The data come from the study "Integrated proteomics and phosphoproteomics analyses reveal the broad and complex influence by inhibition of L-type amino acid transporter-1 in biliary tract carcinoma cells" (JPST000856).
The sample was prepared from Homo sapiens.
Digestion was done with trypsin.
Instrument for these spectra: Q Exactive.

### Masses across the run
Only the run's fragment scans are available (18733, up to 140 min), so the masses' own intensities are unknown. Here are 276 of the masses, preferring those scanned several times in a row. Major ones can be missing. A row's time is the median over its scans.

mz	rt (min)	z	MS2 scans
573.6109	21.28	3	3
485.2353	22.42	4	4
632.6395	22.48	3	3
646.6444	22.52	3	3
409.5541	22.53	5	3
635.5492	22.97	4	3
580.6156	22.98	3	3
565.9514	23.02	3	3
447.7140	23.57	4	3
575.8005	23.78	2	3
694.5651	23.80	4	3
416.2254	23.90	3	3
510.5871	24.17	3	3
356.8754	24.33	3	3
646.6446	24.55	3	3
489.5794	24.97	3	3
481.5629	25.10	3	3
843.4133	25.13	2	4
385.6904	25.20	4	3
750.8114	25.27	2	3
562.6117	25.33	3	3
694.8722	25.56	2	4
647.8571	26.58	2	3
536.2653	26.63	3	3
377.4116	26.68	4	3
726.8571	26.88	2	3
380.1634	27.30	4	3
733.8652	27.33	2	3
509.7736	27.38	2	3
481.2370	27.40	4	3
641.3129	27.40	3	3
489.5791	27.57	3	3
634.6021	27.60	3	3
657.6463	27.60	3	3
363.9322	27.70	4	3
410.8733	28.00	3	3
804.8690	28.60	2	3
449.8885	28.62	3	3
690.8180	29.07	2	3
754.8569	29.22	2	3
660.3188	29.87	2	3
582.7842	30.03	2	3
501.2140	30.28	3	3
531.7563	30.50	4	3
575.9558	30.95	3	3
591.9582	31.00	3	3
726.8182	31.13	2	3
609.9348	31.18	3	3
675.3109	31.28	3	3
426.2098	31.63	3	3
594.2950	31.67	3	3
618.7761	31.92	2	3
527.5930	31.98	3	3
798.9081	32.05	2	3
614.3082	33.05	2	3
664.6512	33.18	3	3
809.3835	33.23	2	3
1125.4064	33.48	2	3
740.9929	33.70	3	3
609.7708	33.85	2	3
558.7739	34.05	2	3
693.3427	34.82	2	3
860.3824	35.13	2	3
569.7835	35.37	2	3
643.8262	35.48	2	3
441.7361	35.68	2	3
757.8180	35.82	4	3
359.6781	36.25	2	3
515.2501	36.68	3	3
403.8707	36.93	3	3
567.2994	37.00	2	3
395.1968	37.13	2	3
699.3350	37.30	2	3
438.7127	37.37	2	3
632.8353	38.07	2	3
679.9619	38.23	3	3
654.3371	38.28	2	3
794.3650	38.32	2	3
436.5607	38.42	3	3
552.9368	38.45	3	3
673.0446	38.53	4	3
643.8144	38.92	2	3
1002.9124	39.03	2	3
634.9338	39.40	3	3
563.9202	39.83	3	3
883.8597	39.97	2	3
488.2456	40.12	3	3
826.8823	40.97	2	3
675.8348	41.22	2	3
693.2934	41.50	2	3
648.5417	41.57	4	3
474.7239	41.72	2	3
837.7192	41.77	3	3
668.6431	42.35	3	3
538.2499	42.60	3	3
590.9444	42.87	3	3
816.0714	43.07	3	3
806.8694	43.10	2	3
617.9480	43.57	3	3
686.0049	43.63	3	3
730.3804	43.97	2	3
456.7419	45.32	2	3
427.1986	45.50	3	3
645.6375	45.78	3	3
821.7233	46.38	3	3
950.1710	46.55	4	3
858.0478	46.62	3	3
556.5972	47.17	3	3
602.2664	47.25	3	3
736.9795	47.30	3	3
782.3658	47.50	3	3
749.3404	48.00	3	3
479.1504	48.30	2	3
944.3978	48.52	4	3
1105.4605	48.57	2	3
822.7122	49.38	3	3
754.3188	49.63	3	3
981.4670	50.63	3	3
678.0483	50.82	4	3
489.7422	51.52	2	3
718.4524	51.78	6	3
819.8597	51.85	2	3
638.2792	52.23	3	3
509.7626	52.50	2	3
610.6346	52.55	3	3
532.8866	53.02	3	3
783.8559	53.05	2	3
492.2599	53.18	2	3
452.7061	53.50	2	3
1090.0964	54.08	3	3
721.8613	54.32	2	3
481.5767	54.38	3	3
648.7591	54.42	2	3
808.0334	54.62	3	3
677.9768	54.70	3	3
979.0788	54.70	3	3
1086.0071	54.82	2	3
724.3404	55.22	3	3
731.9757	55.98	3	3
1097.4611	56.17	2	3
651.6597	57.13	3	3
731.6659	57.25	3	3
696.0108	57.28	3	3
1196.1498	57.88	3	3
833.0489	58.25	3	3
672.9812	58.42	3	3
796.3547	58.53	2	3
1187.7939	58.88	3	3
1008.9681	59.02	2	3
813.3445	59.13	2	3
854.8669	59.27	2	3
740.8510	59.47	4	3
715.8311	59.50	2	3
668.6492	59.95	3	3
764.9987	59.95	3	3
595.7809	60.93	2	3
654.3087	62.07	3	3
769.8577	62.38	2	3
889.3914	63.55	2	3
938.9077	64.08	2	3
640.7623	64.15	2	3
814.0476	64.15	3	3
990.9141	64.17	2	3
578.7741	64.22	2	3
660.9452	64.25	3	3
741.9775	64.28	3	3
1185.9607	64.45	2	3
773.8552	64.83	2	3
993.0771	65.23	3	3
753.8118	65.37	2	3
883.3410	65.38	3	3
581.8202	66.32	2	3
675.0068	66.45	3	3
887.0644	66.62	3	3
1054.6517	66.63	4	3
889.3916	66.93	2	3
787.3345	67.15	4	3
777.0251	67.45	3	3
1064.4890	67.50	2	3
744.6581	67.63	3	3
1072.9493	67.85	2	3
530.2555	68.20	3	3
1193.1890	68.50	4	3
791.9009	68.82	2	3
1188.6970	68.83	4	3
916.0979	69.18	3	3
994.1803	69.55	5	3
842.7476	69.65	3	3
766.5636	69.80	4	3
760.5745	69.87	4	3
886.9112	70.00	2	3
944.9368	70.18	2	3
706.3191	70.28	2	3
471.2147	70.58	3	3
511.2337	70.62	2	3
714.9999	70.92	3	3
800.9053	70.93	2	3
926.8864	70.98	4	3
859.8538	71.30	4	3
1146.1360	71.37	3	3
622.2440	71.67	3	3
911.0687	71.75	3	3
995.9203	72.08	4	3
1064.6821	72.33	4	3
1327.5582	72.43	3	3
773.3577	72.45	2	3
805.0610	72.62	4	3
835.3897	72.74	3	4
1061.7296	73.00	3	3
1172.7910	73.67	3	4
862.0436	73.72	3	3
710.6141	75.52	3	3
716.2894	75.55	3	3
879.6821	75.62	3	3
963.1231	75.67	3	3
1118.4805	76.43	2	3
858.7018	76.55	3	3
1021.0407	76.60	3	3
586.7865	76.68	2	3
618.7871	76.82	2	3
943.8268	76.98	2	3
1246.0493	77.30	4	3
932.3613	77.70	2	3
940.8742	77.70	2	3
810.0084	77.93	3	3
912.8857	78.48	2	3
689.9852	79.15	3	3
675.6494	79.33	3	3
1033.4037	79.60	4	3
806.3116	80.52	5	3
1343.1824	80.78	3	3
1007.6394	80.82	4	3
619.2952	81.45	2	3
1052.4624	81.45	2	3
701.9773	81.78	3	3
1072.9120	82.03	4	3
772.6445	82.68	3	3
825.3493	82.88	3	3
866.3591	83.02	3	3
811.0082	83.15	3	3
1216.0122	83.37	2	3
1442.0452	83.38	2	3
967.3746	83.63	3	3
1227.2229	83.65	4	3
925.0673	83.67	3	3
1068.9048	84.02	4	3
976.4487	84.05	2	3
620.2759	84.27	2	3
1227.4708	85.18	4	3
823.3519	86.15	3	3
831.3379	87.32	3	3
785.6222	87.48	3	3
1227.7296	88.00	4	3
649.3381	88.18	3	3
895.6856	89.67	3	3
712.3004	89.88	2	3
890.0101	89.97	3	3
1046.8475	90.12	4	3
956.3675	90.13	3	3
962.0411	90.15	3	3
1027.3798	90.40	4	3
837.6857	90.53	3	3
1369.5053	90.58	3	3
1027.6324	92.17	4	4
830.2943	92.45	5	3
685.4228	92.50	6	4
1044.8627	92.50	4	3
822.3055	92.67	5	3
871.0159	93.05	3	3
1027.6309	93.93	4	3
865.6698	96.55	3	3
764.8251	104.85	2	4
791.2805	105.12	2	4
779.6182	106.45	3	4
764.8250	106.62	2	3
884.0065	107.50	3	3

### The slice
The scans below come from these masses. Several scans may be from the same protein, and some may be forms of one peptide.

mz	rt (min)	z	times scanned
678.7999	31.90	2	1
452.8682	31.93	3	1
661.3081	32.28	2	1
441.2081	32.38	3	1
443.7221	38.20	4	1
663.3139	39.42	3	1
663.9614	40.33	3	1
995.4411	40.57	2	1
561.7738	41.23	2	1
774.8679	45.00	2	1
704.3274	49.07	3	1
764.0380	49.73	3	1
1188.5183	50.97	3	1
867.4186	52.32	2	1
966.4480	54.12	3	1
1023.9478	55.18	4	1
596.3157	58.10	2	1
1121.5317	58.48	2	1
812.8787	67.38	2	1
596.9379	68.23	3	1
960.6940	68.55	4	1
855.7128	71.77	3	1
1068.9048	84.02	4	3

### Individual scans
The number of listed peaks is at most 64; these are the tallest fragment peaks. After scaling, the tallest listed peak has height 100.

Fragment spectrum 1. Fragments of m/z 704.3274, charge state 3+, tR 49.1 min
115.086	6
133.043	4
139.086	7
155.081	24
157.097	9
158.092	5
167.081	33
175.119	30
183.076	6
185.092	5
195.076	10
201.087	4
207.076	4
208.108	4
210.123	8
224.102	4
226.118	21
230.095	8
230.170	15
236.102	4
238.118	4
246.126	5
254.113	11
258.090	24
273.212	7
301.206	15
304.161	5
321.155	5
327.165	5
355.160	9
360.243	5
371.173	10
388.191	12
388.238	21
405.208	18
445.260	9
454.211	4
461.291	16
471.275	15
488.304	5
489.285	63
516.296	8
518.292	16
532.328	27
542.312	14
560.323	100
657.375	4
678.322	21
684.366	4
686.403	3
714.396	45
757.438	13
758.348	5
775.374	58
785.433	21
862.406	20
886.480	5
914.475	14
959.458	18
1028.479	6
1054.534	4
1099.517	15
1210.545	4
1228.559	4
Identified fragments: 175.12 -> y(1), 304.16 -> y(2), 405.21 -> y(3), 518.29 -> y(4), 678.32 -> y(5), 775.37 -> y(6), 388.19 -> y(6)²⁺, 862.41 -> y(7), 959.46 -> y(8), 301.21 -> b(1), 388.24 -> b(2), 489.29 -> b(3), 560.32 -> b(4), 657.38 -> b(5), 714.40 -> b(6), 785.43 -> b(7), 914.48 -> b(8), 158.09 -> y(1)-NH3, 758.35 -> y(6)-NH3, 1028.48 -> y(9)-H3PO4, 1099.52 -> y(10)-H3PO4, 1228.56 -> y(11)-H3PO4, 471.28 -> b(3)-H2O, 542.31 -> b(4)-H2O, 1054.53 -> b(10)-H3PO4, 273.21 -> a(1), 360.24 -> a(2), 461.29 -> a(3), 532.33 -> a(4), 686.40 -> a(6), 757.44 -> a(7), 886.48 -> a(8), 155.08 -> internal PG, 157.10 -> internal PS-CO, 167.08 -> internal PS-H2O, 183.08 -> internal AE-H2O, 185.09 -> internal PS, 201.09 -> internal AE, 226.12 -> internal APG, 230.10 -> internal PC[Carbamidomethyl]-CO, 258.09 -> internal PC[Carbamidomethyl], 327.17 -> internal TAPG, 355.16 -> internal PGAE, 371.17 -> internal PC[Carbamidomethyl]I, 133.04 -> C(cam) immonium, 230.17 -> tag ion
Top hit: [TMT6plex]-ASTAPGAEAS[Phospho]PSPC[Carbamidomethyl]ITER
Confidence in the match: high, 99%
From: ADP-ribosylation factor-like protein 6-interacting protein 4 (ARL6IP4, Q66PJ3)

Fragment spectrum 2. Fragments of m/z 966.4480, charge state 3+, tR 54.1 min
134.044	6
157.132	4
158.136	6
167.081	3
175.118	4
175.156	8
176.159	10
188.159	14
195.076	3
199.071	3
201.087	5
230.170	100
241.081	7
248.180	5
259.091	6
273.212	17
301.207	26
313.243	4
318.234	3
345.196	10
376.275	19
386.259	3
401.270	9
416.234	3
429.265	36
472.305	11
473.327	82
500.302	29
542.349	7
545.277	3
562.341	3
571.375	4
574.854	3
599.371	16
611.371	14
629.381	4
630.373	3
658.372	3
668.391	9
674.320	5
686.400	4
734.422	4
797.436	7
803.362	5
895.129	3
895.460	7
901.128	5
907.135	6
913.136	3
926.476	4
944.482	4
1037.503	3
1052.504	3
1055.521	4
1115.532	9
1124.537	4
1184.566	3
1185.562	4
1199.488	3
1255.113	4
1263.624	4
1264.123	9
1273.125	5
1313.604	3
Identified fragments: 376.28 -> y(1), 473.33 -> y(2), 301.21 -> b(1), 429.27 -> b(2), 500.30 -> b(3), 599.37 -> b(4), 542.35 -> y(3)-H3PO4, 629.38 -> y(4)-H3PO4, 630.37 -> y(8)-H3PO4²⁺, 668.39 -> b(5)-H3PO4, 797.44 -> b(6)-H3PO4, 926.48 -> b(7)-H3PO4, 1055.52 -> b(8)-H3PO4, 1184.57 -> b(9)-H3PO4, 1313.60 -> b(10)-H3PO4, 273.21 -> a(1), 401.27 -> a(2), 472.31 -> a(3), 571.38 -> a(4), 241.08 -> internal EE-H2O, 259.09 -> internal EE, 230.17 -> tag ion, 1185.56 -> b(9)-H3PO4+i
Top hit: [TMT6plex]-AQAVS[Phospho]EEEEEEEGK[TMT6plex]SSS[Phospho]PK[TMT6plex]
Confidence in the match: fairly high, 85%
Other possibilities: [TMT6plex]-AQAVS[Phospho]EEEEEEEGK[TMT6plex]SS[Phospho]SPK[TMT6plex], very low, 5%
Too few site-determining ions to place the modification firmly.
From: ATP-dependent RNA helicase DDX24 (DDX24, Q9GZR7)

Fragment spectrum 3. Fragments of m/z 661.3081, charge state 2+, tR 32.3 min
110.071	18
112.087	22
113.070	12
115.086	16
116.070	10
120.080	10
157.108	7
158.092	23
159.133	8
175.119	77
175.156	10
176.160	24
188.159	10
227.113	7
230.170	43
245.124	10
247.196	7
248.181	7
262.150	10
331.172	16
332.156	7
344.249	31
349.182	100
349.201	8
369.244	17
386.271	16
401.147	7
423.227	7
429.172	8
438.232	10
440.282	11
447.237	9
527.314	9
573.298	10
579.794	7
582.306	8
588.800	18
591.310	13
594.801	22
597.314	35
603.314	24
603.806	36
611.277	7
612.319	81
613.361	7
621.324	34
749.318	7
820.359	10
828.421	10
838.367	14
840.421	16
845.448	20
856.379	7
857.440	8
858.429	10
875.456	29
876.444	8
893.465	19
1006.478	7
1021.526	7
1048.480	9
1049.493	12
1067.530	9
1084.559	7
Identified fragments: 175.12 -> y(1), 262.15 -> y(2), 349.18 -> y(3), 611.28 -> y(5), 386.27 -> b(1), 157.11 -> y(1)-H2O, 158.09 -> y(1)-NH3, 245.12 -> y(2)-NH3, 331.17 -> y(3)-H2O, 332.16 -> y(3)-NH3, 838.37 -> y(8)-H3PO4, 440.28 -> b(2)-NH3, 527.31 -> b(3)-NH3, 613.36 -> b(4)-H3PO4, 875.46 -> b(6)-H3PO4, 438.23 -> b(6)-H3PO4²⁺, 612.32 -> precursor-H3PO4²⁺, 112.09 -> R-NH3 immonium, 120.08 -> F immonium, 230.17 -> tag ion
Top hit: [TMT6plex]-RASS[Phospho]FDSSR
Confidence in the match: fairly high, 90%
Other possibilities: [TMT6plex]-RAS[Phospho]SFDSSR, very low, 5%
Too few site-determining ions to place the modification firmly.
From: Pecanex-like protein 1 (PCNX1, Q96RV3)

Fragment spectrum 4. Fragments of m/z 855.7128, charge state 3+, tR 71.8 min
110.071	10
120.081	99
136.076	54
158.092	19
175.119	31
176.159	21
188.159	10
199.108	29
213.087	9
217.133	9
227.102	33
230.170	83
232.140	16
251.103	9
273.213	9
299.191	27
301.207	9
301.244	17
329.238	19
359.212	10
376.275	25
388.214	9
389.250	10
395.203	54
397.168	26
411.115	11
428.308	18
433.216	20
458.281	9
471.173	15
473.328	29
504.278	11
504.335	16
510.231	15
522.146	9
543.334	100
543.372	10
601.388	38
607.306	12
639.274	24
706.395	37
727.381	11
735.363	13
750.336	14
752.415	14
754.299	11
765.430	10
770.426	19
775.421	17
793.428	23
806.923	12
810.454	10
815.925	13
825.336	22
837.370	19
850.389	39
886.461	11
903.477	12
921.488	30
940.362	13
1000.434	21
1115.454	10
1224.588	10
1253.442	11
Identified fragments: 175.12 -> y(1), 232.14 -> y(2), 433.22 -> y(5), 750.34 -> y(8), 837.37 -> y(9), 1000.43 -> y(10), 1115.45 -> y(11), 397.17 -> b(1), 607.31 -> b(3), 735.36 -> b(4), 850.39 -> b(5), 158.09 -> y(1)-NH3, 752.42 -> b(5)-H3PO4, 471.17 -> internal PEED, 120.08 -> F immonium, 136.08 -> Y immonium, 230.17 -> tag ion
Top hit: [TMT6plex]-S[Phospho]PLQDPFPEEDYSSTEGSGGR with an M+1 precursor
Confidence in the match: high, 99%
From: Interferon alpha/beta receptor 2 (IFNAR2, P48551)

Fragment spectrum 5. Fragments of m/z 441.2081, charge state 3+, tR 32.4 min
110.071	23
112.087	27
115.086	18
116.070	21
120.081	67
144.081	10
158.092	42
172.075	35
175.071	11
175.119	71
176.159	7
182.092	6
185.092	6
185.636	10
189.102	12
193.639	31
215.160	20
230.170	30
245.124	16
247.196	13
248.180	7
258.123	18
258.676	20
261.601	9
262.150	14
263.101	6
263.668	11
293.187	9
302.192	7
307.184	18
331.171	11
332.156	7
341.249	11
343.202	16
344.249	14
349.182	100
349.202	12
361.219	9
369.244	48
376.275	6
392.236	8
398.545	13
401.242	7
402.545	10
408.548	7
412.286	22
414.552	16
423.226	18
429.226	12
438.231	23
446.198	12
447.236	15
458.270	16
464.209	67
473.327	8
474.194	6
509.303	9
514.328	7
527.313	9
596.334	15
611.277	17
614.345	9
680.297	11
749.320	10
Same neutral mass as scan 3, in a different charge state and at about the same time. Shared peaks include scan 3's y(1), y(2), y(3) and y(5).
Identified fragments: 175.12 -> y(1), 262.15 -> y(2), 349.18 -> y(3), 464.21 -> y(4), 611.28 -> y(5), 193.64 -> b(1)²⁺, 158.09 -> y(1)-NH3, 245.12 -> y(2)-NH3, 331.17 -> y(3)-H2O, 332.16 -> y(3)-NH3, 446.20 -> y(4)-H2O, 680.30 -> y(6)-H3PO4, 527.31 -> b(3)-NH3, 263.67 -> b(3)-H2O²⁺, 307.18 -> b(4)-H3PO4²⁺, 438.23 -> b(6)-H3PO4²⁺, 408.55 -> precursor-H3PO4³⁺, 175.07 -> internal SS, 263.10 -> internal FD, 112.09 -> R-NH3 immonium, 120.08 -> F immonium, 230.17 -> tag ion
Top hit: [TMT6plex]-RASS[Phospho]FDSSR
Confidence in the match: low, 55%
Other possibilities: [TMT6plex]-RAS[Phospho]SFDSSR, low, 45%
Too few site-determining ions to place the modification firmly.
From: Pecanex-like protein 1 (PCNX1, Q96RV3)

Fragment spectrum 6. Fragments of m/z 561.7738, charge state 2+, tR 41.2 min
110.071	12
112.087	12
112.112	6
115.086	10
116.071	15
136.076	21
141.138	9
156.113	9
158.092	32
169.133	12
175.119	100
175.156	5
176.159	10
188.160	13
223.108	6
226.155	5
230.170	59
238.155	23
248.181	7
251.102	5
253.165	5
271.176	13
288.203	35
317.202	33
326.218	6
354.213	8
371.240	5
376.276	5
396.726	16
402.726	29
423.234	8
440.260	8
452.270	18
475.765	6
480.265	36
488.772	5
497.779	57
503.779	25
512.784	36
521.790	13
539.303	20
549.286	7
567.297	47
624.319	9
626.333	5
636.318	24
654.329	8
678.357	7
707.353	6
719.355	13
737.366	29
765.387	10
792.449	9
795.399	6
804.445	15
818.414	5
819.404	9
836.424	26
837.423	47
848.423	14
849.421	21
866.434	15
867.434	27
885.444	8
Identified fragments: 175.12 -> y(1), 288.20 -> y(2), 317.20 -> b(1), 480.27 -> b(2), 567.30 -> b(3), 654.33 -> b(4), 158.09 -> y(1)-NH3, 271.18 -> y(2)-NH3, 371.24 -> y(3)-H3PO4, 549.29 -> b(3)-H2O, 636.32 -> b(4)-H2O, 737.37 -> b(5)-H3PO4, 452.27 -> a(2), 539.30 -> a(3), 626.33 -> a(4), 512.78 -> precursor-H3PO4²⁺, 223.11 -> internal YS-CO, 251.10 -> internal YS, 112.09 -> R-NH3 immonium, 136.08 -> Y immonium, 230.17 -> tag ion
Top hit: [TMT6plex]-SYSST[Phospho]LR
Confidence in the match: high, 98%
From: Myotubularin-related protein 10 (MTMR10, Q9NXD2)

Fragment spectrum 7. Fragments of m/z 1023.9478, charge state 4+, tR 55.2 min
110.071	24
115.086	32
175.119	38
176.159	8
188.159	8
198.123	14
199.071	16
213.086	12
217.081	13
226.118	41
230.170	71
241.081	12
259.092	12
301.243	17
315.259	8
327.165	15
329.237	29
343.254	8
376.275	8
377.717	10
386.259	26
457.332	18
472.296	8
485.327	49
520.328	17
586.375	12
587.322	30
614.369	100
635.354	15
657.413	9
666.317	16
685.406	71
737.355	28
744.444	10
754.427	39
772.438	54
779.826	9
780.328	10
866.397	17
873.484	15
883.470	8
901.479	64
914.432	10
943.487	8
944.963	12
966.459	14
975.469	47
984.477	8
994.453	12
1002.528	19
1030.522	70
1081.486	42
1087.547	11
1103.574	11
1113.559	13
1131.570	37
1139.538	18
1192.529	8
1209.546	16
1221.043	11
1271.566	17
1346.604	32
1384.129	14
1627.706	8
Identified fragments: 175.12 -> y(1), 226.12 -> y(3)²⁺, 666.32 -> y(5), 737.36 -> y(6), 866.40 -> y(7), 994.45 -> y(8), 1081.49 -> y(9), 1209.55 -> y(10), 1346.60 -> y(11), 329.24 -> b(1), 386.26 -> b(2), 485.33 -> b(3), 614.37 -> b(4), 685.41 -> b(5), 772.44 -> b(6), 901.48 -> b(7), 1030.52 -> b(8), 1131.57 -> b(9), 1192.53 -> y(10)-NH3, 1627.71 -> y(14)-H3PO4, 754.43 -> b(6)-H2O, 883.47 -> b(7)-H2O, 1113.56 -> b(9)-H2O, 301.24 -> a(1), 457.33 -> a(3), 586.38 -> a(4), 657.41 -> a(5), 744.44 -> a(6), 873.48 -> a(7), 1002.53 -> a(8), 1103.57 -> a(9), 199.07 -> internal SE-H2O, 217.08 -> internal SE, 241.08 -> internal EE-H2O, 259.09 -> internal EE, 327.17 -> internal TPQ, 110.07 -> H immonium, 230.17 -> tag ion
Top hit: [TMT6plex]-VGVEASEETPQTSSSSARPGT[Phospho]PS[Phospho]DHQSQEASQFER
Confidence in the match: very low, 20%
Other possibilities: [TMT6plex]-VGVEASEETPQTS[Phospho]SSSARPGTPS[Phospho]DHQSQEASQFER, very low, 10%; [TMT6plex]-VGVEASEETPQTSS[Phospho]SSARPGTPS[Phospho]DHQSQEASQFER, very low, 10%; [TMT6plex]-VGVEASEETPQTSSSS[Phospho]ARPGTPS[Phospho]DHQSQEASQFER, very low, 10%
Too few site-determining ions to place the modification firmly.
From: GRB10-interacting GYF protein 2 (GIGYF2, Q6Y7W6), if the peptide is right

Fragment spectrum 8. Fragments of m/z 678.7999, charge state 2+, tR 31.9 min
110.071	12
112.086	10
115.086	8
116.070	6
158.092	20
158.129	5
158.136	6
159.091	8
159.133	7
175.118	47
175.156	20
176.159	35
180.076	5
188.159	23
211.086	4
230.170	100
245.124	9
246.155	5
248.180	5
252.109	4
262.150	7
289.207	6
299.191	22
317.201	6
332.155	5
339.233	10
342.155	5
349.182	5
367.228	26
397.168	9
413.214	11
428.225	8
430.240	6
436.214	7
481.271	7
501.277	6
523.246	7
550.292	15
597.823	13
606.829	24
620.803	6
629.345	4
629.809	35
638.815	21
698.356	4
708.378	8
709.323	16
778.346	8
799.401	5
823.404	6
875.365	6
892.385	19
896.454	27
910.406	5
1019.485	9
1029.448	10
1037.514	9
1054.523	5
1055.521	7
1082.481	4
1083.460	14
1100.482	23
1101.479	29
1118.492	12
Identified fragments: 175.12 -> y(1), 262.15 -> y(2), 349.18 -> y(3), 436.21 -> y(4), 523.25 -> y(5), 709.32 -> y(6), 367.23 -> b(1), 481.27 -> b(2), 158.09 -> y(1)-NH3, 245.12 -> y(2)-NH3, 332.16 -> y(3)-NH3, 778.35 -> y(7)-H3PO4, 892.39 -> y(8)-H3PO4, 550.29 -> b(3)-H3PO4, 823.40 -> b(5)-H3PO4, 339.23 -> a(1), 629.81 -> precursor-H3PO4²⁺, 110.07 -> H immonium, 112.09 -> R-NH3 immonium, 159.09 -> W immonium, 230.17 -> tag ion
Top hit: [TMT6plex]-HNS[Phospho]WSSSSR
Confidence in the match: high, 99%
From: Enhancer of mRNA-decapping protein 3 (EDC3, Q96F86)

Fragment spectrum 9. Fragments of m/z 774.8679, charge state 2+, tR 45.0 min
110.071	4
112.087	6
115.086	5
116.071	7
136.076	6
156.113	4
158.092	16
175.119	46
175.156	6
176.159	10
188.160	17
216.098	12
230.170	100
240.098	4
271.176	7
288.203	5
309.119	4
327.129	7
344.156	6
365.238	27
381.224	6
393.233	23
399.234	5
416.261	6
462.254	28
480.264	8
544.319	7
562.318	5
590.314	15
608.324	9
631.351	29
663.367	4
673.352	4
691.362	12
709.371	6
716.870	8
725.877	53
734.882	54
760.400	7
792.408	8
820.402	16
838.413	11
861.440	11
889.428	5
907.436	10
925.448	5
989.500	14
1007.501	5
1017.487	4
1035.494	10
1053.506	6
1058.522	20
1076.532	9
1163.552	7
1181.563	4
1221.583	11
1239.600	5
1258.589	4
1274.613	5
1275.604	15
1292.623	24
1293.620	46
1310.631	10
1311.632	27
Identified fragments: 175.12 -> y(1), 288.20 -> y(2), 416.26 -> y(3), 544.32 -> y(4), 631.35 -> y(5), 760.40 -> y(6), 861.44 -> y(7), 989.50 -> y(8), 393.23 -> b(1), 158.09 -> y(1)-NH3, 271.18 -> y(2)-NH3, 399.23 -> y(3)-NH3, 1058.52 -> y(9)-H3PO4, 462.25 -> b(2)-H3PO4, 590.31 -> b(3)-H3PO4, 691.36 -> b(4)-H3PO4, 820.40 -> b(5)-H3PO4, 907.44 -> b(6)-H3PO4, 1035.49 -> b(7)-H3PO4, 1163.55 -> b(8)-H3PO4, 365.24 -> a(1), 725.88 -> precursor-H3PO4²⁺, 216.10 -> internal SQ, 344.16 -> internal SQQ, 112.09 -> R-NH3 immonium, 136.08 -> Y immonium, 230.17 -> tag ion
Top hit: [TMT6plex]-YS[Phospho]QTESQQIR
Confidence in the match: medium, 80%
Other possibilities: [TMT6plex]-YSQT[Phospho]ESQQIR, very low, 10%
Too few site-determining ions to place the modification firmly.
From: Polyamine-transporting ATPase 13A3 (ATP13A3, Q9H7F0)

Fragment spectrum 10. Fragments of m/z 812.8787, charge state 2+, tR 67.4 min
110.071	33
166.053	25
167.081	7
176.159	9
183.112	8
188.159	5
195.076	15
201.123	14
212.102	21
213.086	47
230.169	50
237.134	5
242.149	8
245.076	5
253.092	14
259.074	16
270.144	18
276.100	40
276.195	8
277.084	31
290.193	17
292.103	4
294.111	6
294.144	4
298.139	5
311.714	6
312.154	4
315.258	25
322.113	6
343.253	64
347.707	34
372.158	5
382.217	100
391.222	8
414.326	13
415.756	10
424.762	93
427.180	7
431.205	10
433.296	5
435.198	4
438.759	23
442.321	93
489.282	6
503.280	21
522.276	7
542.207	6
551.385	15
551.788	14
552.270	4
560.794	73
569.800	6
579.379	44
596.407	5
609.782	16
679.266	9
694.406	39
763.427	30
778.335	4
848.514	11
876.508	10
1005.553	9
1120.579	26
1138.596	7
Identified fragments: 166.05 -> y(1), 294.11 -> y(2), 343.25 -> b(1), 442.32 -> b(2), 579.38 -> b(3), 694.41 -> b(4), 431.21 -> b(5)²⁺, 552.27 -> b(7)²⁺, 609.78 -> b(8)²⁺, 276.10 -> y(2)-H2O, 277.08 -> y(2)-NH3, 763.43 -> b(5)-H3PO4, 382.22 -> b(5)-H3PO4²⁺, 876.51 -> b(6)-H3PO4, 438.76 -> b(6)-H3PO4²⁺, 1005.55 -> b(7)-H3PO4, 503.28 -> b(7)-H3PO4²⁺, 1120.58 -> b(8)-H3PO4, 560.79 -> b(8)-H3PO4²⁺, 315.26 -> a(1), 414.33 -> a(2), 551.39 -> a(3), 237.13 -> internal VH, 242.15 -> internal LQ, 245.08 -> internal ED, 253.09 -> internal HD, 110.07 -> H immonium, 230.17 -> tag ion
Top hit: [TMT6plex]-LVHDS[Phospho]LEDLQM[Oxidation]
Confidence in the match: high, 99%
From: Polyamine-transporting ATPase 13A3 (ATP13A3, Q9H7F0)

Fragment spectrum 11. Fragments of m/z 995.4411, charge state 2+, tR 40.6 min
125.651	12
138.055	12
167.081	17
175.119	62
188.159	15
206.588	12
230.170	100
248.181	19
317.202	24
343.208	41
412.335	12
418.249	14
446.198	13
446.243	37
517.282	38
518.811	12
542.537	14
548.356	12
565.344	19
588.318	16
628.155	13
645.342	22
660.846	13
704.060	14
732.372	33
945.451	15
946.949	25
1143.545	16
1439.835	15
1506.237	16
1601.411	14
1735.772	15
Identified fragments: 175.12 -> y(1), 343.21 -> y(3), 317.20 -> b(1), 446.24 -> b(2), 517.28 -> b(3), 588.32 -> b(4), 645.34 -> b(5), 732.37 -> b(6), 418.25 -> a(2), 230.17 -> tag ion
Top hit: [TMT6plex]-SEAAGSPDQGSTYS[Phospho]PAR
Confidence in the match: medium, 75%
Other possibilities: [TMT6plex]-SEAAGSPDQGS[Phospho]TYSPAR, very low, 10%; [TMT6plex]-SEAAGSPDQGST[Phospho]YSPAR, very low, 5%
Too few site-determining ions to place the modification firmly.
From: Chloride channel CLIC-like protein 1 (CLCC1, Q96S66)

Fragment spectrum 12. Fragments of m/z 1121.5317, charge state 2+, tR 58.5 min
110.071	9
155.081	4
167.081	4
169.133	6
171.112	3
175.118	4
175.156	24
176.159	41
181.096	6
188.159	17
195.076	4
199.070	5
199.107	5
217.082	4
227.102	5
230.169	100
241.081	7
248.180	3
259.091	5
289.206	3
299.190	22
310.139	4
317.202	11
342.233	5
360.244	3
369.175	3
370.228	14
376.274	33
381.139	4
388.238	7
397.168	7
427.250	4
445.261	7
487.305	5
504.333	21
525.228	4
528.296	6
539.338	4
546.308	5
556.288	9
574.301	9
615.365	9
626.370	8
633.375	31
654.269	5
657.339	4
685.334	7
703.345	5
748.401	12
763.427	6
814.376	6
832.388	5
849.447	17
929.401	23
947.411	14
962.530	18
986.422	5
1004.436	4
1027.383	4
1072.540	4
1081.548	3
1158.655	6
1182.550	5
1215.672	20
Identified fragments: 376.27 -> y(1), 504.33 -> y(2), 633.38 -> y(3), 748.40 -> y(4), 849.45 -> y(5), 962.53 -> y(6), 1158.66 -> y(8), 1215.67 -> y(9), 397.17 -> b(1), 525.23 -> b(3), 654.27 -> b(4), 1027.38 -> b(7), 487.31 -> y(2)-NH3, 615.37 -> y(3)-H2O, 657.34 -> y(10)-NH3²⁺, 370.23 -> b(2)-H3PO4, 427.25 -> b(3)-H3PO4, 556.29 -> b(4)-H3PO4, 685.33 -> b(5)-H3PO4, 814.38 -> b(6)-H3PO4, 929.40 -> b(7)-H3PO4, 986.42 -> b(8)-H3PO4, 1182.55 -> b(10)-H3PO4, 369.18 -> a(1), 1072.54 -> precursor-H3PO4²⁺, 155.08 -> internal GP, 199.07 -> internal TD-H2O, 217.08 -> internal TD, 241.08 -> internal EE-H2O, 259.09 -> internal EE, 230.17 -> tag ion
Top hit: [TMT6plex]-S[Phospho]AGEEEDGPVLTDEQK[TMT6plex]
Confidence in the match: high, 99%
From: ADP-ribosylation factor-like protein 6-interacting protein 4 (ARL6IP4, Q66PJ3)

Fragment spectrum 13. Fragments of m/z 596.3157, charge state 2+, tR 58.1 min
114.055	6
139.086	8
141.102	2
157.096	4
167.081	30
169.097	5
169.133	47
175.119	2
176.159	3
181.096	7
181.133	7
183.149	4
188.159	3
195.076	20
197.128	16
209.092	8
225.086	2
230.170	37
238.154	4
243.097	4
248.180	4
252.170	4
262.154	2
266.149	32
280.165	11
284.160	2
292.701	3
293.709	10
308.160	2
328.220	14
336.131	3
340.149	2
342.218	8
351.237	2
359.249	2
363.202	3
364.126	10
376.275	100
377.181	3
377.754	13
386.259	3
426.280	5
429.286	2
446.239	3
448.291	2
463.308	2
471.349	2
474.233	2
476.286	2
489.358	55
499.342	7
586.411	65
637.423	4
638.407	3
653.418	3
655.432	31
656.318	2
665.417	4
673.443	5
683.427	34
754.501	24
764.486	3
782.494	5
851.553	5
Identified fragments: 376.28 -> y(1), 489.36 -> y(2), 586.41 -> y(3), 114.06 -> b(1), 243.10 -> b(2), 340.15 -> b(3), 359.25 -> y(1)-NH3, 471.35 -> y(2)-H2O, 655.43 -> y(4)-H3PO4, 328.22 -> y(4)-H3PO4²⁺, 754.50 -> y(5)-H3PO4, 377.75 -> y(5)-H3PO4²⁺, 851.55 -> y(6)-H3PO4, 426.28 -> y(6)-H3PO4²⁺, 225.09 -> b(2)-H2O, 169.13 -> internal PV-CO, 197.13 -> internal PV, 364.13 -> internal PVS[Phospho], 230.17 -> tag ion
Top hit: [Acetyl]-AEPVS[Phospho]PLK[TMT6plex]
Confidence in the match: high, 99%
From: Mitofusin-1 (MFN1, Q8IWA4)

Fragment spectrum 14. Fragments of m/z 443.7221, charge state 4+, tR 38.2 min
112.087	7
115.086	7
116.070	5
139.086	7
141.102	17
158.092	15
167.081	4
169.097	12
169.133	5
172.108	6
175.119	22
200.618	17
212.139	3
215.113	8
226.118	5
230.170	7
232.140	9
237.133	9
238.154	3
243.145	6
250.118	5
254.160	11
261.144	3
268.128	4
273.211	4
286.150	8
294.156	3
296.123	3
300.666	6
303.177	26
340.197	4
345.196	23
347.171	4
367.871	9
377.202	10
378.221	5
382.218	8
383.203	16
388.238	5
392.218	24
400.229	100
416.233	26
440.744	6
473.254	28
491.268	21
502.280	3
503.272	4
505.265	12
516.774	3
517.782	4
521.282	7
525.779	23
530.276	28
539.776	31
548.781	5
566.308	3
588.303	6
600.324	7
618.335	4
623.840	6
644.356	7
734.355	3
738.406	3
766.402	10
Identified fragments: 175.12 -> y(1), 232.14 -> y(2), 303.18 -> y(3), 400.23 -> y(4), 200.62 -> y(4)²⁺, 345.20 -> b(1), 416.23 -> b(2), 473.25 -> b(3), 530.28 -> b(4), 392.22 -> b(6)²⁺, 440.74 -> b(7)²⁺, 505.27 -> b(8)²⁺, 158.09 -> y(1)-NH3, 215.11 -> y(2)-NH3, 286.15 -> y(3)-NH3, 382.22 -> y(4)-H2O, 383.20 -> y(4)-NH3, 766.40 -> b(6)-NH3, 539.78 -> b(9)-H3PO4²⁺, 588.30 -> b(10)-H3PO4²⁺, 388.24 -> a(2), 502.28 -> a(4), 141.10 -> internal PA-CO, 169.10 -> internal PA, 226.12 -> internal PAG, 254.16 -> internal PR, 112.09 -> R-NH3 immonium, 230.17 -> tag ion
Top hit: [TMT6plex]-DAGGPRPES[Phospho]PVPAGR
Confidence in the match: high, 99%
From: Phosphatidylserine synthase 2 (PTDSS2, Q9BVG9)

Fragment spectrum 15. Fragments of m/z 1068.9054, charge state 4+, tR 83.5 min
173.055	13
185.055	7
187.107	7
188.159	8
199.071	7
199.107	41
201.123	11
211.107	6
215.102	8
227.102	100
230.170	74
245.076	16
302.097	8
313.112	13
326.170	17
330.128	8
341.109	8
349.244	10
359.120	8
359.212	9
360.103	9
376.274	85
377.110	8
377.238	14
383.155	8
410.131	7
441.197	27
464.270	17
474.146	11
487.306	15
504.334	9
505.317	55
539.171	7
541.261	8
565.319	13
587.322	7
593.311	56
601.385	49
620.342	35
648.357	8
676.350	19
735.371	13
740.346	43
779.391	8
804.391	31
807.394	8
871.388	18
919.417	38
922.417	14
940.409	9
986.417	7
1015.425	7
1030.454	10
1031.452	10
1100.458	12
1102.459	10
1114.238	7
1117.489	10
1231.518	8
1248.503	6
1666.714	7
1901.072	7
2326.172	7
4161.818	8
Identified fragments: no ion series assigned
Top hit: no reliable match

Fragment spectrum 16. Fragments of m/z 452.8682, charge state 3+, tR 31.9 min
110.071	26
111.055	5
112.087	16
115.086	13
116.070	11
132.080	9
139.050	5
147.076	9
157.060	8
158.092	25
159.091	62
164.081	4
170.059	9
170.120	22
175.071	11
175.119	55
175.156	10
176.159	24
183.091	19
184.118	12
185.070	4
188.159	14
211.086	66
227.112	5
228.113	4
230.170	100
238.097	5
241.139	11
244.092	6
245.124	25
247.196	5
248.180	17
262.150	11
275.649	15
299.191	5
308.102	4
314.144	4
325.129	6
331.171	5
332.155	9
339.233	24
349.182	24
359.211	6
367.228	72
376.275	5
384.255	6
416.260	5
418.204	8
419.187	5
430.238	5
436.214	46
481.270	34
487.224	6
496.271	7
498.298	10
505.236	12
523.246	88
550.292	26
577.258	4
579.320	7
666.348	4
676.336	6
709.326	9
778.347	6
The same neutral mass as scan 8, in a different charge state and at about the same time. The peaks in common include scan 8's b(1), b(2), y(1), y(2), y(3), y(4), y(5) and y(6).
Identified fragments: 175.12 -> y(1), 262.15 -> y(2), 349.18 -> y(3), 436.21 -> y(4), 523.25 -> y(5), 709.33 -> y(6), 367.23 -> b(1), 184.12 -> b(1)²⁺, 481.27 -> b(2), 241.14 -> b(2)²⁺, 158.09 -> y(1)-NH3, 245.12 -> y(2)-NH3, 331.17 -> y(3)-H2O, 332.16 -> y(3)-NH3, 418.20 -> y(4)-H2O, 419.19 -> y(4)-NH3, 505.24 -> y(5)-H2O, 778.35 -> y(7)-H3PO4, 550.29 -> b(3)-H3PO4, 275.65 -> b(3)-H3PO4²⁺, 339.23 -> a(1), 147.08 -> internal SS-CO, 157.06 -> internal SS-H2O, 175.07 -> internal SS, 110.07 -> H immonium, 112.09 -> R-NH3 immonium, 159.09 -> W immonium, 230.17 -> tag ion
Top hit: [TMT6plex]-HNS[Phospho]WSSSSR
Confidence in the match: high, 99%
From: Enhancer of mRNA-decapping protein 3 (EDC3, Q96F86)

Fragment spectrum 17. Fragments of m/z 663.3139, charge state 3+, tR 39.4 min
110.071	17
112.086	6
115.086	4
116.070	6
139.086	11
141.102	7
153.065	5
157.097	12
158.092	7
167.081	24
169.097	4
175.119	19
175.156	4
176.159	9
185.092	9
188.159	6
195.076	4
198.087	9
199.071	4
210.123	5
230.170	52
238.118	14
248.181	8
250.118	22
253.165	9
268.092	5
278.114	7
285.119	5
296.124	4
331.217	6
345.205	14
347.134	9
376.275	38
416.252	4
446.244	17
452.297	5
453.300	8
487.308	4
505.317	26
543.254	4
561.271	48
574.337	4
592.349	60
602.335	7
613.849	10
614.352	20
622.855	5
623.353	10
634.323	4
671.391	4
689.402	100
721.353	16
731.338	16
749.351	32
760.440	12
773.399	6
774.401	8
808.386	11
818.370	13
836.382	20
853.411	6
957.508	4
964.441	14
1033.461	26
Identified fragments: 376.28 -> y(1), 505.32 -> y(2), 253.17 -> y(2)²⁺, 592.35 -> y(3), 689.40 -> y(4), 345.21 -> y(4)²⁺, 760.44 -> y(5), 331.22 -> b(1), 446.24 -> b(2), 561.27 -> b(3), 749.35 -> b(5), 836.38 -> b(6), 964.44 -> b(7), 487.31 -> y(2)-H2O, 574.34 -> y(3)-H2O, 671.39 -> y(4)-H2O, 731.34 -> b(5)-H2O, 818.37 -> b(6)-H2O, 1033.46 -> b(8)-H3PO4, 721.35 -> a(5), 808.39 -> a(6), 141.10 -> internal PA-CO, 157.10 -> internal PS-CO, 167.08 -> internal PS-H2O, 169.10 -> internal PA, 185.09 -> internal PS, 230.17 -> tag ion
Top hit: [TMT6plex]-TDDTSSQS[Phospho]PAPSEK[TMT6plex]
Confidence in the match: high, 99%
From: Ski oncogene (SKI, P12755)

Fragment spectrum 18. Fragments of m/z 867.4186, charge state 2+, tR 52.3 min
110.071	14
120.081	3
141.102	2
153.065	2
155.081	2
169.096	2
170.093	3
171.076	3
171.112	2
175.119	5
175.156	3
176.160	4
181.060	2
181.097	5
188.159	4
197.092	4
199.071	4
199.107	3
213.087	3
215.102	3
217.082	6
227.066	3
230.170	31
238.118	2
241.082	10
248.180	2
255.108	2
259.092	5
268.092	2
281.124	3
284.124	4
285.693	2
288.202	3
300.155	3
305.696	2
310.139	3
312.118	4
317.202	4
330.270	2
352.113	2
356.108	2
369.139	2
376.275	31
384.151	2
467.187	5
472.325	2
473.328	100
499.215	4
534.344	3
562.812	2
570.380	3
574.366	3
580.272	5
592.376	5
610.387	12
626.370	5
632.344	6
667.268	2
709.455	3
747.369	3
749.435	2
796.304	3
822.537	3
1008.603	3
Identified fragments: 376.28 -> y(1), 473.33 -> y(2), 610.39 -> y(3), 709.46 -> y(4), 822.54 -> y(5), 1008.60 -> y(7), 215.10 -> b(2), 592.38 -> y(3)-H2O, 197.09 -> b(2)-H2O, 312.12 -> b(3)-H2O, 199.07 -> internal TD-H2O, 217.08 -> internal TD, 300.16 -> internal GEL, 110.07 -> H immonium, 230.17 -> tag ion
Top hit: [Acetyl]-ATDTS[Phospho]QGELVHPK[TMT6plex]
Confidence in the match: low, 45%
Other possibilities: [Acetyl]-ATDT[Phospho]SQGELVHPK[TMT6plex], low, 40%; [Acetyl]-AT[Phospho]DTSQGELVHPK[TMT6plex], very low, 15%
Too few site-determining ions to place the modification firmly.
From: Heterochromatin protein 1-binding protein 3 (HP1BP3, Q5SSJ5)

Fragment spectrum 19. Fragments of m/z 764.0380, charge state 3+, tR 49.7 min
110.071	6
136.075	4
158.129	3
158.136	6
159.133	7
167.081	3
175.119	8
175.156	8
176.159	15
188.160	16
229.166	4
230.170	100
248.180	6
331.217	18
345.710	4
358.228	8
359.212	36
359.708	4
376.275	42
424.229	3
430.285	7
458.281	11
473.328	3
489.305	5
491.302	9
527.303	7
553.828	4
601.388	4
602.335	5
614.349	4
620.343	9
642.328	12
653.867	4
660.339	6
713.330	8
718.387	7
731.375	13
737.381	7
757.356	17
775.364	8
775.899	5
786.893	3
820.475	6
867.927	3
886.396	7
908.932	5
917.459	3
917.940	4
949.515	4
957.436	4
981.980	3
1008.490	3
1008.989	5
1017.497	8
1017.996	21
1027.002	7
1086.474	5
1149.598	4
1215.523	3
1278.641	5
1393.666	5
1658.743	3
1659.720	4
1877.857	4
Identified fragments: 376.28 -> y(1), 491.30 -> y(2), 620.34 -> y(3), 489.31 -> y(4)²⁺, 553.83 -> y(5)²⁺, 653.87 -> y(7)²⁺, 718.39 -> y(8)²⁺, 775.90 -> y(9)²⁺, 359.21 -> b(1), 458.28 -> b(2), 602.34 -> y(3)-H2O, 867.93 -> y(11)-H3PO4²⁺, 917.46 -> y(12)-H3PO4²⁺, 527.30 -> b(3)-H3PO4, 642.33 -> b(4)-H3PO4, 757.36 -> b(5)-H3PO4, 886.40 -> b(6)-H3PO4, 957.44 -> b(7)-H3PO4, 1086.47 -> b(8)-H3PO4, 1215.52 -> b(9)-H3PO4, 786.89 -> b(10)-H3PO4²⁺, 908.93 -> b(12)-H3PO4²⁺, 331.22 -> a(1), 430.29 -> a(2), 731.38 -> precursor-H3PO4³⁺, 230.17 -> tag ion
Top hit: [TMT6plex]-EVS[Phospho]DDEAEEK[TMT6plex]EDK[TMT6plex]
Confidence in the match: high, 99%
From: Heat shock protein HSP 90-alpha (HSP90AA1, P07900)

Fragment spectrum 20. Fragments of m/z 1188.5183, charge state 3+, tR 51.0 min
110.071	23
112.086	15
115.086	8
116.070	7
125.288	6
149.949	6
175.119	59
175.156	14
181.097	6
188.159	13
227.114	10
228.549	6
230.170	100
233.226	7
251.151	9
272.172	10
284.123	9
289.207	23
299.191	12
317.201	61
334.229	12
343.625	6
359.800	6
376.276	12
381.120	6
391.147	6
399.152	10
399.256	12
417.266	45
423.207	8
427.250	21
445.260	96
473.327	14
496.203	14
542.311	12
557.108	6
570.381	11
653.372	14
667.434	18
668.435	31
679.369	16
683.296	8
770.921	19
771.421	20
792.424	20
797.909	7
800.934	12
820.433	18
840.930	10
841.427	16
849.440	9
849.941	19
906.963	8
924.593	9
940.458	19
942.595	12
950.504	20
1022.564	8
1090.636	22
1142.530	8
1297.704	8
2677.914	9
Identified fragments: 175.12 -> y(1), 653.37 -> y(5), 950.50 -> y(8), 679.37 -> y(12)²⁺, 317.20 -> b(1), 445.26 -> b(2), 542.31 -> b(3), 940.46 -> b(7), 849.44 -> y(15)-H3PO4²⁺, 906.96 -> y(16)-H3PO4²⁺, 427.25 -> b(2)-H2O, 289.21 -> a(1), 417.27 -> a(2), 251.15 -> internal HL, 284.12 -> internal PGE, 399.15 -> internal PGED, 496.20 -> internal PPGED, 110.07 -> H immonium, 112.09 -> R-NH3 immonium, 230.17 -> tag ion, 849.94 -> y(15)-H3PO4²⁺+i
Top hit: [TMT6plex]-SQPPGEDSDT[Phospho]DVDDDS[Phospho]RPPGRPAEVHLER with an M+1 precursor
Confidence in the match: low, 55%
Other possibilities: [TMT6plex]-SQPPGEDS[Phospho]DTDVDDDS[Phospho]RPPGRPAEVHLER with an M+1 precursor, very low, 30%
Too few site-determining ions to place the modification firmly.
From: Mediator of DNA damage checkpoint protein 1 (MDC1, Q14676)

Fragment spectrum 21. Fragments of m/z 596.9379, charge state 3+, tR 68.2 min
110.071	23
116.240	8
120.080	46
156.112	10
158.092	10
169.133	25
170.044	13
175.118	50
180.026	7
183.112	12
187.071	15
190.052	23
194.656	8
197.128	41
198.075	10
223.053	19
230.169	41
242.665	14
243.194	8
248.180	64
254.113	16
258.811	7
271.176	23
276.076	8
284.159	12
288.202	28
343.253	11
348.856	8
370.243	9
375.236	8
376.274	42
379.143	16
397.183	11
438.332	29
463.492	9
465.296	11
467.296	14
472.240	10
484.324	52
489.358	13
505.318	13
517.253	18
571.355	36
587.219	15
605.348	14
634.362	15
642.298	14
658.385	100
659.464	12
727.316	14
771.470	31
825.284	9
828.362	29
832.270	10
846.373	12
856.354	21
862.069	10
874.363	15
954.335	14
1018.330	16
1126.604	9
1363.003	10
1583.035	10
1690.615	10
Identified fragments: 175.12 -> y(1), 288.20 -> y(2), 484.32 -> y(4), 242.67 -> y(4)²⁺, 571.36 -> y(5), 658.39 -> y(6), 771.47 -> y(7), 190.05 -> b(1), 832.27 -> b(6), 1018.33 -> b(8), 158.09 -> y(1)-NH3, 271.18 -> y(2)-NH3, 370.24 -> y(3)-NH3, 467.30 -> y(4)-NH3, 397.18 -> b(3)-CH4SO, 587.22 -> b(5)-H3PO4, 954.34 -> b(8)-CH4SO, 284.16 -> internal SPV, 120.08 -> F immonium
Top hit: [Acetyl]-M[Oxidation]DRS[Phospho]GFGEISSPVIR
Confidence in the match: high, 99%
From: Nuclear pore complex protein Nup107 (NUP107, P57740)

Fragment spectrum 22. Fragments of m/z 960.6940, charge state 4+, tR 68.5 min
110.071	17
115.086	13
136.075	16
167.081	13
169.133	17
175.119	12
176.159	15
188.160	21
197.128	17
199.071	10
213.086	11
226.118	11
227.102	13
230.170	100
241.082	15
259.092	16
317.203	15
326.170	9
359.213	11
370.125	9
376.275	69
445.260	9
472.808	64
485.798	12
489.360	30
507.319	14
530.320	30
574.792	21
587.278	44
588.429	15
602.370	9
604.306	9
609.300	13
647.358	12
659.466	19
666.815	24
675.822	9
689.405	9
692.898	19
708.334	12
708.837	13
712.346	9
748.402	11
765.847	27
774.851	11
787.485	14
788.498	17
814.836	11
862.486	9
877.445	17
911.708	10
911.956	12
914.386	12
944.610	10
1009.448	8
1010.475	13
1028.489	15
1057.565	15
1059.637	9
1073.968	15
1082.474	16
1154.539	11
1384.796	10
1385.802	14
Identified fragments: 376.28 -> y(1), 489.36 -> y(2), 588.43 -> y(3), 659.47 -> y(4), 788.50 -> y(5), 944.61 -> y(6), 472.81 -> y(6)²⁺, 1059.64 -> y(7), 530.32 -> y(7)²⁺, 1384.80 -> y(10), 692.90 -> y(10)²⁺, 317.20 -> b(1), 445.26 -> b(2), 647.36 -> b(4), 748.40 -> b(5), 877.45 -> b(6), 574.79 -> b(8)²⁺, 609.30 -> b(9)-H3PO4²⁺, 666.82 -> b(10)-H3PO4²⁺, 814.84 -> b(12)-H3PO4²⁺, 326.17 -> internal PVE, 230.17 -> tag ion, 1385.80 -> y(10)+i
Top hit: [TMT6plex]-SQTTTERDS[Phospho]DT[Phospho]DVEEEELPVEN[Deamidated]REAVLK[TMT6plex] with an M+1 precursor
Confidence in the match: fairly high, 90%
From: Mediator of DNA damage checkpoint protein 1 (MDC1, Q14676)

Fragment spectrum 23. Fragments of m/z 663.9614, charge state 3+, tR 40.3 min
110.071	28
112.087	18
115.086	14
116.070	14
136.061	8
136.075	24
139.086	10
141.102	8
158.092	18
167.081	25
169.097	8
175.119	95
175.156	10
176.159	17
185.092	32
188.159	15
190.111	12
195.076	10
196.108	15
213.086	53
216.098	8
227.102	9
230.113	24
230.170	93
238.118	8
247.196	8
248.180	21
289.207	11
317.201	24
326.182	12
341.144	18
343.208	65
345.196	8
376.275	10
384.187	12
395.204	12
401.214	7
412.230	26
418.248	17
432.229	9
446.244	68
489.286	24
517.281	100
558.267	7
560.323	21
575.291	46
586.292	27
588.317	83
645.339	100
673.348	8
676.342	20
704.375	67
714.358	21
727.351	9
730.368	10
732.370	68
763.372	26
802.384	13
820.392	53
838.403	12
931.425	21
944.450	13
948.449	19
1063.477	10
Identified fragments: 175.12 -> y(1), 343.21 -> y(3), 317.20 -> b(1), 446.24 -> b(2), 517.28 -> b(3), 588.32 -> b(4), 645.34 -> b(5), 732.37 -> b(6), 944.45 -> b(8), 158.09 -> y(1)-NH3, 326.18 -> y(3)-NH3, 412.23 -> y(4)-H3PO4, 575.29 -> y(5)-H3PO4, 676.34 -> y(6)-H3PO4, 763.37 -> y(7)-H3PO4, 820.39 -> y(8)-H3PO4, 948.45 -> y(9)-H3PO4, 1063.48 -> y(10)-H3PO4, 714.36 -> b(6)-H2O, 289.21 -> a(1), 418.25 -> a(2), 489.29 -> a(3), 560.32 -> a(4), 704.38 -> a(6), 141.10 -> internal PA-CO, 167.08 -> internal SP-H2O, 169.10 -> internal PA, 185.09 -> internal SP, 213.09 -> internal PD, 216.10 -> internal AGS, 341.14 -> internal PDQ, 112.09 -> R-NH3 immonium, 136.08 -> Y immonium, 230.17 -> tag ion
Top hit: [TMT6plex]-SEAAGSPDQGSTYS[Phospho]PAR
Confidence in the match: high, 99%
From: Chloride channel CLIC-like protein 1 (CLCC1, Q96S66)

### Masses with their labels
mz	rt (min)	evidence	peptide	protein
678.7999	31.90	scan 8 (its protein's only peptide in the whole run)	[TMT6plex]-HNS[Phospho]WSSSSR	EDC3 (rests on one peptide)
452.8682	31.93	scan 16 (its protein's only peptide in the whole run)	[TMT6plex]-HNS[Phospho]WSSSSR	EDC3 (rests on one peptide)
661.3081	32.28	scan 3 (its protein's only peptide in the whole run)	[TMT6plex]-RASS[Phospho]FDSSR (site uncertain)	PCNX1 (rests on one peptide)
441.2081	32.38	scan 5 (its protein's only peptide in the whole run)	[TMT6plex]-RASS[Phospho]FDSSR (site uncertain)	PCNX1 (rests on one peptide)
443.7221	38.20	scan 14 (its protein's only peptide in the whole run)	[TMT6plex]-DAGGPRPES[Phospho]PVPAGR	PTDSS2 (rests on one peptide)
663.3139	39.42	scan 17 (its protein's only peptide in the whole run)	[TMT6plex]-TDDTSSQS[Phospho]PAPSEK[TMT6plex]	SKI (rests on one peptide)
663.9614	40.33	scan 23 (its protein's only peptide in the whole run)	[TMT6plex]-SEAAGSPDQGSTYS[Phospho]PAR	CLCC1 (rests on one peptide)
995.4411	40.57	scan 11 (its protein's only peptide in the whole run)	[TMT6plex]-SEAAGSPDQGSTYS[Phospho]PAR (site uncertain)	CLCC1 (rests on one peptide)
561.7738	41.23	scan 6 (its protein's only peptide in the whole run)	[TMT6plex]-SYSST[Phospho]LR	MTMR10 (rests on one peptide)
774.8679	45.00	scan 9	[TMT6plex]-YS[Phospho]QTESQQIR (site uncertain)	ATP13A3
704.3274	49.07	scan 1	[TMT6plex]-ASTAPGAEAS[Phospho]PSPC[Carbamidomethyl]ITER	ARL6IP4
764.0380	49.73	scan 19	[TMT6plex]-EVS[Phospho]DDEAEEK[TMT6plex]EDK[TMT6plex]	HSP90AA1
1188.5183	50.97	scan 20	[TMT6plex]-SQPPGEDSDT[Phospho]DVDDDS[Phospho]RPPGRPAEVHLER with an M+1 precursor (site uncertain)	MDC1
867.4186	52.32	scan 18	[Acetyl]-ATDTS[Phospho]QGELVHPK[TMT6plex] (site uncertain)	HP1BP3
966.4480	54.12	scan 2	[TMT6plex]-AQAVS[Phospho]EEEEEEEGK[TMT6plex]SSS[Phospho]PK[TMT6plex] (site uncertain)	DDX24
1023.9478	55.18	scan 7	[TMT6plex]-VGVEASEETPQTSSSSARPGT[Phospho]PS[Phospho]DHQSQEASQFER (only a guess)	GIGYF2, if the peptide is right
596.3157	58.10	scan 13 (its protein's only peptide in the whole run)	[Acetyl]-AEPVS[Phospho]PLK[TMT6plex]	MFN1 (rests on one peptide)
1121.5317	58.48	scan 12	[TMT6plex]-S[Phospho]AGEEEDGPVLTDEQK[TMT6plex]	ARL6IP4
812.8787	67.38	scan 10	[TMT6plex]-LVHDS[Phospho]LEDLQM[Oxidation]	ATP13A3
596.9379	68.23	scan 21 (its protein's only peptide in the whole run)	[Acetyl]-M[Oxidation]DRS[Phospho]GFGEISSPVIR	NUP107 (rests on one peptide)
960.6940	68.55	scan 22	[TMT6plex]-SQTTTERDS[Phospho]DT[Phospho]DVEEEELPVEN[Deamidated]REAVLK[TMT6plex] with an M+1 precursor	MDC1
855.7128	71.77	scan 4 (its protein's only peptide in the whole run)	[TMT6plex]-S[Phospho]PLQDPFPEEDYSSTEGSGGR with an M+1 precursor	IFNAR2 (rests on one peptide)
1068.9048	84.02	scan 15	unassigned	-

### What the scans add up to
- Scans 1 and 12: 2 peptides of ADP-ribosylation factor-like protein 6-interacting protein 4 (ARL6IP4, Q66PJ3). These scans cover residues 46-63 and 148-163 of its 237 residues.
- Scans 9 and 10: 2 peptides of Polyamine-transporting ATPase 13A3 (ATP13A3, Q9H7F0). These scans cover residues 129-138 and 813-823 of its 1226 residues.
- Scans 20 and 22: 2 peptides of Mediator of DNA damage checkpoint protein 1 (MDC1, Q14676). These scans cover residues 292-320 and 445-472 of its 2089 residues.